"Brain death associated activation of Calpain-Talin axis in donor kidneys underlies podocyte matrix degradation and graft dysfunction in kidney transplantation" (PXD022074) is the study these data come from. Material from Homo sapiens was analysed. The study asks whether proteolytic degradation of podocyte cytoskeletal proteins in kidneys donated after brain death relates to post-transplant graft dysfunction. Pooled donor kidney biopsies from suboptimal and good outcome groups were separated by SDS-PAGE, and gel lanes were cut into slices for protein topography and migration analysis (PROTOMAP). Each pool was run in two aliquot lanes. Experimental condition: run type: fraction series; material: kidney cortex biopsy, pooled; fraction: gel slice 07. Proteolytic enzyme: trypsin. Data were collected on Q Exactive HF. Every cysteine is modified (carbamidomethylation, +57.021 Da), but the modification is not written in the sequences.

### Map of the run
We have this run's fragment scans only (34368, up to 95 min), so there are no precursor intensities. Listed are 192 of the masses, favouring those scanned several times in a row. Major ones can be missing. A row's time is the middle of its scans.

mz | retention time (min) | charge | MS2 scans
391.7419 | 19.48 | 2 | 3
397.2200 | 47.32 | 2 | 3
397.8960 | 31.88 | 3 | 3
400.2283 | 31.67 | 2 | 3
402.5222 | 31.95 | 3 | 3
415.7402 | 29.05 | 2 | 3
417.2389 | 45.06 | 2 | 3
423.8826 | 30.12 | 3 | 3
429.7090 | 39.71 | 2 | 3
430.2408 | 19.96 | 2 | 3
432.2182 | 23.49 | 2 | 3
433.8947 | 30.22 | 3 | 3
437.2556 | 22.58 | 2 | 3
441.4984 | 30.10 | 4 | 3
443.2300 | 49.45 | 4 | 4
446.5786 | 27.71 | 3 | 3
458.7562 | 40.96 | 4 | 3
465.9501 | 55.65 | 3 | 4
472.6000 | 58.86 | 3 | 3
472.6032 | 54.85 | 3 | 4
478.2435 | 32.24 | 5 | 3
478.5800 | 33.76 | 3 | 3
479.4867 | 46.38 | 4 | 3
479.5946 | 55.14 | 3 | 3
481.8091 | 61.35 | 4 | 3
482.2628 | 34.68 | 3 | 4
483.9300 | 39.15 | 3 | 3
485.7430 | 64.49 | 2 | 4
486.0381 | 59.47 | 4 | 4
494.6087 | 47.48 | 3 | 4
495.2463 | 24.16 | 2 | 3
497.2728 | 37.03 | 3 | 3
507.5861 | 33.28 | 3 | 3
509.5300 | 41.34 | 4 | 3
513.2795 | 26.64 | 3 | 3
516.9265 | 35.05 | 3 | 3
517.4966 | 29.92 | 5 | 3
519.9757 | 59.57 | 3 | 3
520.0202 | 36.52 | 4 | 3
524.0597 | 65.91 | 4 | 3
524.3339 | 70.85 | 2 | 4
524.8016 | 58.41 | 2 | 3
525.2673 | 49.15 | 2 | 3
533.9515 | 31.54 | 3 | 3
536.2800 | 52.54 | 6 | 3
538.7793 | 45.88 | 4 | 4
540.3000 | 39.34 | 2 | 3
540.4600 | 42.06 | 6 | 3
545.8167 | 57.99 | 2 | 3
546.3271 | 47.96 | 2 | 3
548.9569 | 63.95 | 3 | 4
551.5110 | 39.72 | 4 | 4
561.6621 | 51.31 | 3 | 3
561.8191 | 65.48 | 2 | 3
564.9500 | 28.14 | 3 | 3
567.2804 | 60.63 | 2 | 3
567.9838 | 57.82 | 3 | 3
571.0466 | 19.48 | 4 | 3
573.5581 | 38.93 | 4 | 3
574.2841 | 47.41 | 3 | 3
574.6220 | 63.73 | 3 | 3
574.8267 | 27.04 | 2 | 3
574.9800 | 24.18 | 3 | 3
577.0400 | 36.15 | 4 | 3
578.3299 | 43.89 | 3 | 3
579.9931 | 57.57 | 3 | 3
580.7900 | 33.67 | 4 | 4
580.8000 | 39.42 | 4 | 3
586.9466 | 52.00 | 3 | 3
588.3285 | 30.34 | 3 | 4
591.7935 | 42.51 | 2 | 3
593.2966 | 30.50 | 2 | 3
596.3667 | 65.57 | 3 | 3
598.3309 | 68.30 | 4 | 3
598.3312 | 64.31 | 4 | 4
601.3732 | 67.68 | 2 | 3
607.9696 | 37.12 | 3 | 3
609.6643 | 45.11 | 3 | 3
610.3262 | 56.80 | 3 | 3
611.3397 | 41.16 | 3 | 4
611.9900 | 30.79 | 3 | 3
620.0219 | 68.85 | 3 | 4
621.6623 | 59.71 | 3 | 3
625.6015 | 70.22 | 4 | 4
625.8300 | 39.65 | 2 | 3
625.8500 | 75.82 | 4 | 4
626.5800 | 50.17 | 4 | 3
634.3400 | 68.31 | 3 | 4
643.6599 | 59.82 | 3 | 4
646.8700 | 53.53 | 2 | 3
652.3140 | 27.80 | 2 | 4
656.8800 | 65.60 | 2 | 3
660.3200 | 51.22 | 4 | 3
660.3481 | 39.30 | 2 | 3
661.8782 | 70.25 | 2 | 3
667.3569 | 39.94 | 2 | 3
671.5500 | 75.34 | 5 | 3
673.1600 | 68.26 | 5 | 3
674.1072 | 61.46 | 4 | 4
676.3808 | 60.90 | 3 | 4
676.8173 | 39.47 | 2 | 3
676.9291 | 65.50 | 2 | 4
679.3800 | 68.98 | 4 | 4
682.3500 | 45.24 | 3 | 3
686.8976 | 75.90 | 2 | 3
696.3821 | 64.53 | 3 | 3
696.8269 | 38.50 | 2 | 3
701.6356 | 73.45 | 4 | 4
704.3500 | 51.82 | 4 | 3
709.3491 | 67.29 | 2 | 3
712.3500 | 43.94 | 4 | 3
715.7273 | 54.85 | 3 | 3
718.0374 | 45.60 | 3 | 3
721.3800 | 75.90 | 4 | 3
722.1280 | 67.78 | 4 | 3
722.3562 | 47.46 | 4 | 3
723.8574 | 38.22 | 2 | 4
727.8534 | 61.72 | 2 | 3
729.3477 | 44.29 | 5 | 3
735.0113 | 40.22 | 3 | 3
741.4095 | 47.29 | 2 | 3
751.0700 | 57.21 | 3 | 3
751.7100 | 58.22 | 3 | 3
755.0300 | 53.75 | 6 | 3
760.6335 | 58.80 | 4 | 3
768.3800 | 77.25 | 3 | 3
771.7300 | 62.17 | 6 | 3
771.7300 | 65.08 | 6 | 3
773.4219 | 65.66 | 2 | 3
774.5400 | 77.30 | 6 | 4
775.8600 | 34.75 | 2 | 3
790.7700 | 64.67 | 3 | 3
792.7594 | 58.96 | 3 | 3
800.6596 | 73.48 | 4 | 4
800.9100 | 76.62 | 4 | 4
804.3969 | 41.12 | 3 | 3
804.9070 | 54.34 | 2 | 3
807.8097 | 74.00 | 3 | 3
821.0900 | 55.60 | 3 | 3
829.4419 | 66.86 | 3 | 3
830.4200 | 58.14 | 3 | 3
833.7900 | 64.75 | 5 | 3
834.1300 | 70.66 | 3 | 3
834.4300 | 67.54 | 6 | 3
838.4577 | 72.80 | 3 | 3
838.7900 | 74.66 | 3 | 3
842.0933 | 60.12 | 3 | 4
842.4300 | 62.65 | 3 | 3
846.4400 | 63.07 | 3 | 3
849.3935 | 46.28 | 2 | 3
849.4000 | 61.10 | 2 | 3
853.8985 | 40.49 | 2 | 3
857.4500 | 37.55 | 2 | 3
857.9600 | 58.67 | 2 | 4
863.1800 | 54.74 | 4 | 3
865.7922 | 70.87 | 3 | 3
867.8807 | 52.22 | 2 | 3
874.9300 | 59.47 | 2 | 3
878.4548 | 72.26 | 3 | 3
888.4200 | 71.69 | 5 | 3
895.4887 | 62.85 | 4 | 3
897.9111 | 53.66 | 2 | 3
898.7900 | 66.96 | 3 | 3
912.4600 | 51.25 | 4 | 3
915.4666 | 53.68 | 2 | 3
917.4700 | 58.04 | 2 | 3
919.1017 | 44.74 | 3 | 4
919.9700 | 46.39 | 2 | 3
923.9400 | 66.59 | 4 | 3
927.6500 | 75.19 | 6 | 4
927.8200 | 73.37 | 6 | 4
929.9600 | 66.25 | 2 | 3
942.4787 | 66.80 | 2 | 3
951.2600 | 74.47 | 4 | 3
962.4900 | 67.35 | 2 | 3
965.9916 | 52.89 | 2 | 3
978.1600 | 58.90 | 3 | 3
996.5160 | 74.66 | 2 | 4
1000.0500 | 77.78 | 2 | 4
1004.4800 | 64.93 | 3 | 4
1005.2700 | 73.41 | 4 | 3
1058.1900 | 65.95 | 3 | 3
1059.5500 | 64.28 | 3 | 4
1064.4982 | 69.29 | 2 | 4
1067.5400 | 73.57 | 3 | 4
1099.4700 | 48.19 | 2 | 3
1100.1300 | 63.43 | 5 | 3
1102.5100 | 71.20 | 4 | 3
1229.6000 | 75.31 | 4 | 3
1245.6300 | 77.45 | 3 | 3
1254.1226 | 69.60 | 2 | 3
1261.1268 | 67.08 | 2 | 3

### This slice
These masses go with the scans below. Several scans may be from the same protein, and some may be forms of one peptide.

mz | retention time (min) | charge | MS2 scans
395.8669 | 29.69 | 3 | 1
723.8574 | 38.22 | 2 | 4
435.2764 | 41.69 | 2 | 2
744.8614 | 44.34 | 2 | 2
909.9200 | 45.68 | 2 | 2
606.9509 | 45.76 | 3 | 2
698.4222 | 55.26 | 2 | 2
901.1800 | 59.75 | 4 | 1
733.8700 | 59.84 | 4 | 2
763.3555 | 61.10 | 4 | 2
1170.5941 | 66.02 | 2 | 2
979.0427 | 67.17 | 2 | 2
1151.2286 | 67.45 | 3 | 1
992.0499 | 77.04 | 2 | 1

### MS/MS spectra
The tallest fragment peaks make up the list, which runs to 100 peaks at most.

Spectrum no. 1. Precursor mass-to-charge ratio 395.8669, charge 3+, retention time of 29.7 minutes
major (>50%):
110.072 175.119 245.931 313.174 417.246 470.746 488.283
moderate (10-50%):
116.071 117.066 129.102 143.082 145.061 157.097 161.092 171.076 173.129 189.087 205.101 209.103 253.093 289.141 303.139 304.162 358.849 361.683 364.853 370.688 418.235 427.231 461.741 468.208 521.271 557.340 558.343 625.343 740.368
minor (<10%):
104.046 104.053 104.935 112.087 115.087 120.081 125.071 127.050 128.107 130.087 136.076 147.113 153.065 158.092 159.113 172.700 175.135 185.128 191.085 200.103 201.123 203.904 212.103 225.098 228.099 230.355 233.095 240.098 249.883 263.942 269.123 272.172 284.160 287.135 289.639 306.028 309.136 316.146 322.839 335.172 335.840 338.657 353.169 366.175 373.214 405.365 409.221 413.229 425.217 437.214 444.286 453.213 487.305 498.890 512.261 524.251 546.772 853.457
Sequence: GSTSLDHALER [0.99]
Peak annotations: 110.072 imm(H), 112.087 imm(R-17), 117.066 a2, 127.050 b2-18, 145.061 b2, 158.092 y1-17, 161.092 int(ST-28), 171.076 int(ST-18), 173.129 int(SL-28), 175.119 y1, 185.128 int(AL), 189.087 int(ST), 201.123 int(SL), 209.103 int(HA), 225.098 int(DH-28), 228.099 b3-18, 253.093 int(DH), 287.135 y2-17, 304.162 y2, 313.174 y5(2+), 361.683 y6-18(2+), 366.175 int(LDH), 370.688 y6(2+), 417.246 y3, 427.231 y7(2+), 437.214 int(LDHA), 461.741 y8-18(2+), 470.746 y8(2+), 488.283 y4, 512.261 y9-18(2+), 521.271 y9(2+), 625.343 y5, 740.368 y6, 853.457 y7

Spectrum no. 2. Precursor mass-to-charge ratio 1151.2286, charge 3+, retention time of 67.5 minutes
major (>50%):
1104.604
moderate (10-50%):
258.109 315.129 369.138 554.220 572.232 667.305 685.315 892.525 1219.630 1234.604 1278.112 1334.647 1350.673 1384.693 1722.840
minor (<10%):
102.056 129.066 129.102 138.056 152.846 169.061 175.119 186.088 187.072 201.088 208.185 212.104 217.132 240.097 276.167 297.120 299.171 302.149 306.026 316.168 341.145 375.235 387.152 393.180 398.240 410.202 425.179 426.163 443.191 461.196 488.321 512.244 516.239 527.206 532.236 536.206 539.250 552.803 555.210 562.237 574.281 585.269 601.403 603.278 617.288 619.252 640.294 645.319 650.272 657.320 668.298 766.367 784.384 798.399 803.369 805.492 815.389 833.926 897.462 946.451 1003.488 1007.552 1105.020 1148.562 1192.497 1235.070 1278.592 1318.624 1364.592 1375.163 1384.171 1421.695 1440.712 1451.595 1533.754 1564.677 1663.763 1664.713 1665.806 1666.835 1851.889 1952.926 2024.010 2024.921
Sequence: EGAEGQIVLSGDSGKATEGPFAMDPDSGFLLVTR [0.99]
Peak annotations: 102.056 a1, 129.066 int(GA), 169.061 b2-18, 175.119 y1, 186.088 int(GQ), 187.072 b2, 201.088 int(AE), 240.097 b3-18, 258.109 b3, 276.167 y2, 297.120 int(EGQ-18), 299.171 int(GQI), 302.149 int(GPF), 315.129 int(EGQ), 369.138 b4-18, 375.235 y3, 387.152 b4, 398.240 int(GQIV), 426.163 b5-18, 488.321 y4, 552.803 y10(2+), 554.220 b6-18, 555.210 b6-17, 562.237 int(PFAMD), 572.232 b6, 601.403 y5, 657.320 a7, 667.305 b7-18, 668.298 b7-17, 685.315 b7, 766.367 b8-18, 784.384 b8, 805.492 y7, 892.525 y8, 897.462 b9, 1003.488 y19-18(2+), 1007.552 y9, 1104.604 y10, 1148.562 y22(2+), 1219.630 y11, 1234.604 y24(2+), 1278.112 y25(2+), 1334.647 y26(2+), 1350.673 y12, 1375.163 y27-18(2+), 1384.171 y27(2+), 1421.695 y13, 1440.712 y28(2+), 1665.806 y15, 1722.840 y16, 1851.889 y17, 1952.926 y18, 2024.010 y19

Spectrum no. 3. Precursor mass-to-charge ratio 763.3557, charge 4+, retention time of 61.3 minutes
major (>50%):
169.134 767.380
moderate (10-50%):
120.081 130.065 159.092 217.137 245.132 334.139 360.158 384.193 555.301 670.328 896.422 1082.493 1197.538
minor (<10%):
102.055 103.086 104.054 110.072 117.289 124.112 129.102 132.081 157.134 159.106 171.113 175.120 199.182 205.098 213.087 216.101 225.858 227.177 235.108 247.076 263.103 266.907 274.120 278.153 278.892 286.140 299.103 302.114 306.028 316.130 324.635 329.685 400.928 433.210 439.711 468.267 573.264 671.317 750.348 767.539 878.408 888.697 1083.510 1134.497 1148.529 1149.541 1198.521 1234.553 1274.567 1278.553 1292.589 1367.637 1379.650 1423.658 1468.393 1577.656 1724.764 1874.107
Sequence: LMDFAIERGDTEGTFGLDWEPDSGHVR [0.90]
Peak annotations: 102.055 imm(E), 104.054 imm(M), 110.072 imm(H), 120.081 imm(F), 159.092 imm(W), 171.113 int(GL), 175.120 y1, 205.098 int(FG), 213.087 int(PD), 217.137 a2, 235.108 int(DF-28), 245.132 b2, 247.076 int(MD), 263.103 int(DF), 274.120 int(DW-28), 278.153 y5(2+), 286.140 int(GLD), 302.114 int(DW), 316.130 int(WE), 334.139 int(DFA), 360.158 b3, 384.193 y7(2+), 433.210 int(FGLD), 439.711 y8-18(2+), 468.267 y4, 555.301 y5, 670.328 y6, 750.348 y7-17, 767.380 y7, 878.408 y8-18, 896.422 y8, 1082.493 y9, 1148.529 b10, 1149.541 b10 M+1, 1197.538 y10, 1292.589 y11-18, 1367.637 y12

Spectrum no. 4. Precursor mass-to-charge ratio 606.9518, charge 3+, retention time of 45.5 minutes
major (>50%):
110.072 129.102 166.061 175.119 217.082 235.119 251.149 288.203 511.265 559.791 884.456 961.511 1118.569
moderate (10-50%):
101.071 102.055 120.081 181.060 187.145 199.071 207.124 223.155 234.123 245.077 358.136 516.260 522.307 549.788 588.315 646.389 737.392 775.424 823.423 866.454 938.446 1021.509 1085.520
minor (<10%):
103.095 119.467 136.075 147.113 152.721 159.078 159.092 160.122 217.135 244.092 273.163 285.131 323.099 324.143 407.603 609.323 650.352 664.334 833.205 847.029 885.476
Sequence: DENDQVPHFSQAIYR [0.99]
Peak annotations: 101.071 imm(Q), 102.055 imm(E), 110.072 imm(H), 120.081 imm(F), 136.075 imm(Y), 175.119 y1, 207.124 int(PH-28), 217.082 a2, 235.119 int(PH), 244.092 int(EN), 245.077 b2, 285.131 int(HF), 358.136 int(NDQ), 511.265 y8(2+), 522.307 y4, 559.791 y9(2+), 609.323 y10(2+), 650.352 y5, 737.392 y6, 866.454 y7-18, 884.456 y7, 1021.509 y8, 1118.569 y9

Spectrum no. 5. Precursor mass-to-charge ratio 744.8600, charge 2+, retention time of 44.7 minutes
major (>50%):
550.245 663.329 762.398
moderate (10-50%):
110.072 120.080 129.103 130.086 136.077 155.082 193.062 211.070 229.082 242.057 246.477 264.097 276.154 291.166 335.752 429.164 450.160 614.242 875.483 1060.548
Sequence: [+42.0106]-EGAEGQIVLSGDSGK [0.90]
Peak annotations: 129.103 y1-18, 130.086 y1-17, 211.070 b2-18, 229.082 b2, 291.166 y3, 429.164 b4, 550.245 y6, 614.242 b6, 663.329 y7, 762.398 y8, 875.483 y9, 1060.548 y11

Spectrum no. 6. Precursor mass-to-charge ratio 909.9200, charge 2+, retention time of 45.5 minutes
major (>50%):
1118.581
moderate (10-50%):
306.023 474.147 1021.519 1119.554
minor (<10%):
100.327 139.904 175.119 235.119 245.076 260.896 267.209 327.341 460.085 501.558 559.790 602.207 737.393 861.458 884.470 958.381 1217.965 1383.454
The same neutral mass as scan 4, at another charge and at about the same time. The peaks in common include that scan's b2, y1, y6, y7, y8, y9 and y9(2+).
Sequence: DENDQVPHFSQAIYR [0.99]
Peak annotations: 175.119 y1, 235.119 int(PH), 245.076 b2, 474.147 b4, 559.790 y9(2+), 602.207 b5, 737.393 y6, 884.470 y7, 1021.519 y8, 1118.581 y9

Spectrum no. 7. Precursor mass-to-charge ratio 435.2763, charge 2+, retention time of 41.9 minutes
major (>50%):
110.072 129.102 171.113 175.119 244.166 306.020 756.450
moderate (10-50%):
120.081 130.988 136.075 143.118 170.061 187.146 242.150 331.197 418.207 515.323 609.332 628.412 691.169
Sequence: LGALALSPK [0.99]
Peak annotations: 129.102 y1-18, 143.118 a2, 171.113 b2, 242.150 b3, 244.166 y2, 331.197 y3, 515.323 y5, 628.412 y6

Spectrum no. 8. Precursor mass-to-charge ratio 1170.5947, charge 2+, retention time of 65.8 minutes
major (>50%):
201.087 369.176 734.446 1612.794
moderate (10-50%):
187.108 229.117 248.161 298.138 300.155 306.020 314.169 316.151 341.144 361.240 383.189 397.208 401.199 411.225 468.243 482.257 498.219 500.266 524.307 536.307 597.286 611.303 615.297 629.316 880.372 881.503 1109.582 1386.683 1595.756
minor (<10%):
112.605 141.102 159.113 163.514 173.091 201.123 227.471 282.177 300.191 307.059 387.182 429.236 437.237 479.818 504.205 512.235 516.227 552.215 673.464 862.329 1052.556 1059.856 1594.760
Sequence: AELSVEVPENYGGNFPLYLTK [0.99]
Peak annotations: 159.113 int(SV-28), 173.091 a2, 187.108 int(SV), 201.087 b2, 201.123 int(LS), 229.117 int(VE), 248.161 y2, 298.138 int(SVE-18), 300.191 int(LSV), 314.169 b3, 316.151 int(SVE), 341.144 int(PEN), 361.240 y3, 383.189 b4-18, 401.199 b4, 429.236 int(ELSV), 482.257 b5-18, 500.266 b5, 504.205 int(PENY), 524.307 y4, 611.303 b6-18, 629.316 b6, 734.446 y6, 881.503 y7, 1052.556 y9, 1109.582 y10, 1386.683 y12, 1594.760 y14-18, 1595.756 y14-17, 1612.794 y14

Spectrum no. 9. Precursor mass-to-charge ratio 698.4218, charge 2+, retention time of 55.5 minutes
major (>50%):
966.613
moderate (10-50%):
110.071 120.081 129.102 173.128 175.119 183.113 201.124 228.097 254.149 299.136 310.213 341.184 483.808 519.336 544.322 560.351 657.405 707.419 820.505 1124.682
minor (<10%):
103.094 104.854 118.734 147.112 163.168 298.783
Sequence: LSASAPLVIHFLK [0.99]
Peak annotations: 110.071 imm(H), 120.081 imm(F), 129.102 y1-18, 147.112 y1, 173.128 a2, 183.113 b2-18, 201.124 b2, 254.149 b3-18, 310.213 int(PLV), 341.184 b4-18, 483.808 y8(2+), 519.336 y9(2+), 544.322 y4, 560.351 int(PLVIH), 657.405 y5, 707.419 int(PLVIHF), 966.613 y8, 1124.682 y10

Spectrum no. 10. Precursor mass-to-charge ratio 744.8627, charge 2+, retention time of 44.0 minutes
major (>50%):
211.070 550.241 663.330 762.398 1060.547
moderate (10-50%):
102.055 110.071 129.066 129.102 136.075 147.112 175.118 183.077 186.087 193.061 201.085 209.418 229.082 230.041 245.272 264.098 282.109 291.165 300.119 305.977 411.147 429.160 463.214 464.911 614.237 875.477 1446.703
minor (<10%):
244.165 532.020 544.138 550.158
The same precursor as scan 5. The peaks in common include that scan's b4, b6, y3, y6, y7, y8, y9 and y11.
Sequence: [+42.0106]-EGAEGQIVLSGDSGK [0.80]
Peak annotations: 102.055 imm(E), 129.066 int(GA), 129.102 y1-18, 147.112 y1, 186.087 int(GQ), 201.085 a2, 211.070 b2-18, 229.082 b2, 282.109 b3-18, 291.165 y3, 300.119 b3, 411.147 b4-18, 429.160 b4, 463.214 y5, 550.241 y6, 614.237 b6, 663.330 y7, 762.398 y8, 875.477 y9, 1060.547 y11

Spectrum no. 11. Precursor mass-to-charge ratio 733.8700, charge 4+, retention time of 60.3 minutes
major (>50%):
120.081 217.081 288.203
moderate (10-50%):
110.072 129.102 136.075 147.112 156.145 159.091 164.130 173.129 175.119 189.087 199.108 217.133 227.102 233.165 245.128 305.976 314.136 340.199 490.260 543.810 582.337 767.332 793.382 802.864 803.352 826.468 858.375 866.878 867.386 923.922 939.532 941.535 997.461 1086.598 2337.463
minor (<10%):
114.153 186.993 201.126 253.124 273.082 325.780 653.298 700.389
Sequence: GTRPGIPFLFLEASDRDEPGTAN[+0.9840]SDLR [0.75]
Peak annotations: 120.081 imm(F), 175.119 y1, 199.108 int(EP-28), 217.133 int(PF-28), 227.102 int(EP), 245.128 int(PF), 288.203 y2, 340.199 b7(2+), 490.260 y4, 543.810 b10(2+), 582.337 b6, 700.389 b13(2+), 767.332 y14(2+), 802.864 y15(2+), 826.468 b8, 858.375 y16-18(2+), 867.386 y16(2+), 923.922 y17(2+), 939.532 b9, 997.461 y18(2+), 1086.598 b10

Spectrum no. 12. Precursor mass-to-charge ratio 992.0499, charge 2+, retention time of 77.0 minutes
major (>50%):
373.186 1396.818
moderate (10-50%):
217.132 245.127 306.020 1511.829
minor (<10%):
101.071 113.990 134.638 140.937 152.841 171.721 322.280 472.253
Sequence: [+26.0157]-AFQVDPTSGSVTLGVLPLR [0.40]
Peak annotations: 101.071 imm(Q), 217.132 a2, 245.127 b2, 373.186 b3, 472.253 b4, 1396.818 y14, 1511.829 y15

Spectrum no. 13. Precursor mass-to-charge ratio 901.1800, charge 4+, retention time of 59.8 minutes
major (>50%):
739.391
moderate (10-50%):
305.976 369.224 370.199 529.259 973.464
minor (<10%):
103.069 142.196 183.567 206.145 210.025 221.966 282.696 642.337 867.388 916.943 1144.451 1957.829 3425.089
Sequence: AQNSHGEDYAAPLELHVLVMDENDNVPICPPR with an M+1 precursor [0.75]; alternatively AQNSHGEDYAAPLELHVLVMDEN[+0.9840]DNVPICPPR [0.05]; alternatively AQNSHGEDYAAPLELHVLVMDENDN[+0.9840]VPICPPR [0.05]
Peak annotations, taking the likeliest candidate: 369.224 y3, 370.199 y6(2+), 529.259 y4, 642.337 y5, 739.391 y6, 867.388 b16(2+), 916.943 b17(2+), 973.464 b18(2+), 1144.451 b11

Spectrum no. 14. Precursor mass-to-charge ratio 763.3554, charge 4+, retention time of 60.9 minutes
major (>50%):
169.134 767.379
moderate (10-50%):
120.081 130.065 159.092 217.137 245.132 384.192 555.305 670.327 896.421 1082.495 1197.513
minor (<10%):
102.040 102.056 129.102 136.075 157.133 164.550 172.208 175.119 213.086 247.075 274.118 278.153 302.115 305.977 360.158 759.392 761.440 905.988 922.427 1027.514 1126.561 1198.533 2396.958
The same precursor as scan 3 and at about the same time. Shared peaks include scan 3's y1, y5, y5(2+), y6, y7, y7(2+), y8 and y9.
Sequence: LMDFAIERGDTEGTFGLDWEPDSGHVR [0.90]
Peak annotations: 102.056 imm(E), 120.081 imm(F), 159.092 imm(W), 175.119 y1, 213.086 int(PD), 217.137 a2, 245.132 b2, 247.075 int(MD), 274.118 int(DW-28), 278.153 y5(2+), 302.115 int(DW), 360.158 b3, 384.192 y7(2+), 555.305 y5, 670.327 y6, 767.379 y7, 896.421 y8, 1082.495 y9

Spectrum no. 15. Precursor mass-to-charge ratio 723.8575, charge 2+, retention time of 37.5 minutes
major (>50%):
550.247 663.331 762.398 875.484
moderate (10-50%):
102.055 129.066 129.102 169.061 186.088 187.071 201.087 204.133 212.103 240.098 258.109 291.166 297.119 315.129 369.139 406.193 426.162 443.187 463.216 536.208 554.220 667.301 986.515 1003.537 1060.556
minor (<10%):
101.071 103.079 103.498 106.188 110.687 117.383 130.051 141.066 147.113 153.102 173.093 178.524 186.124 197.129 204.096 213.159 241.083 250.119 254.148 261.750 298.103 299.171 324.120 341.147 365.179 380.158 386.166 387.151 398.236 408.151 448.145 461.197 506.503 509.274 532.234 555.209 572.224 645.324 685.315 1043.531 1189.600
Against scan 5, the neutral mass is about 42.01 Da lighter. Shared peaks include scan 5's y3, y6, y7, y8, y9 and y11. Moved by the same mass: scan 5's b2 to 187.071, b4 to 387.151, b6 to 572.224.
Sequence: EGAEGQIVLSGDSGK [0.99]
Peak annotations: 101.071 imm(Q), 102.055 a1, 129.066 int(GA), 129.102 y1-18, 147.113 y1, 169.061 b2-18, 173.093 int(AE-28), 186.088 int(GQ), 186.124 y2-18, 187.071 b2, 201.087 int(AE), 204.133 y2, 213.159 int(IV), 240.098 b3-18, 258.109 b3, 291.166 y3, 297.119 int(EGQ-18), 299.171 int(GQI), 315.129 int(EGQ), 369.139 b4-18, 386.166 int(AEGQ), 387.151 b4, 406.193 y4, 426.162 b5-18, 463.216 y5, 532.234 y6-18, 550.247 y6, 554.220 b6-18, 555.209 b6-17, 572.224 b6, 645.324 y7-18, 663.331 y7, 667.301 b7-18, 685.315 b7, 762.398 y8, 875.484 y9, 986.515 y10-17, 1003.537 y10, 1043.531 y11-17, 1060.556 y11, 1189.600 y12

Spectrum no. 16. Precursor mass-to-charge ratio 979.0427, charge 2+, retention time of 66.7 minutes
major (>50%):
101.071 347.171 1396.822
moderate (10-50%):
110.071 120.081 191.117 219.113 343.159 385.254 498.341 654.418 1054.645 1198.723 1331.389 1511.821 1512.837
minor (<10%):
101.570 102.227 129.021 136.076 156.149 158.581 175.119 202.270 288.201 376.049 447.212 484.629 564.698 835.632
Sequence: AFQVDPTSGSVTLGVLPLR [0.99]
Peak annotations: 101.071 imm(Q), 120.081 imm(F), 175.119 y1, 191.117 a2, 219.113 b2, 288.201 y2, 343.159 int(QVD), 347.171 b3, 385.254 y3, 498.341 y4, 654.418 y6, 1054.645 y10, 1198.723 y12, 1396.822 y14, 1511.821 y15

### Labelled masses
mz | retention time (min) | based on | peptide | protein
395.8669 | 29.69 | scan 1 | GSTSLDHALER | CDH16
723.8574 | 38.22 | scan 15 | EGAEGQIVLSGDSGK | CDH16
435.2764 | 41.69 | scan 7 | LGALALSPK | CDH16
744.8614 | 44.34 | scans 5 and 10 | [+42.0106]-EGAEGQIVLSGDSGK | CDH16
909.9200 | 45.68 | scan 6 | DENDQVPHFSQAIYR | CDH16
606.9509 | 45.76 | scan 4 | DENDQVPHFSQAIYR | CDH16
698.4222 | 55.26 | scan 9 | LSASAPLVIHFLK | CDH16
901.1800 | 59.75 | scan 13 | AQNSHGEDYAAPLELHVLVMDENDNVPICPPR with an M+1 precursor (uncertain) | CDH16
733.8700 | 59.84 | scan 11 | GTRPGIPFLFLEASDRDEPGTAN[+0.9840]SDLR (uncertain) | CDH16, if the peptide is right
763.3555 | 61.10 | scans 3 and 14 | LMDFAIERGDTEGTFGLDWEPDSGHVR | CDH16
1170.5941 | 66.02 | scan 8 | AELSVEVPENYGGNFPLYLTK | CDH16
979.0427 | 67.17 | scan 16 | AFQVDPTSGSVTLGVLPLR | CDH16
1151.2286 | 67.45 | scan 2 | EGAEGQIVLSGDSGKATEGPFAMDPDSGFLLVTR | CDH16
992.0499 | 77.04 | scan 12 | [+26.0157]-AFQVDPTSGSVTLGVLPLR (only a guess) | CDH16, if the peptide is right

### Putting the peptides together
- Scans 1, 2, 3, 4, 5, 6, 7, 8, 9, 13, 14, 15 and 16: 10 peptides of Cadherin-16 (CDH16, O75309). These scans cover residues 23-43, 49-82, 118-132, 186-205, 308-339, 390-408, 485-511 and 646-658 of its 829 residues. Scans 10, 11 and 12 may belong here too.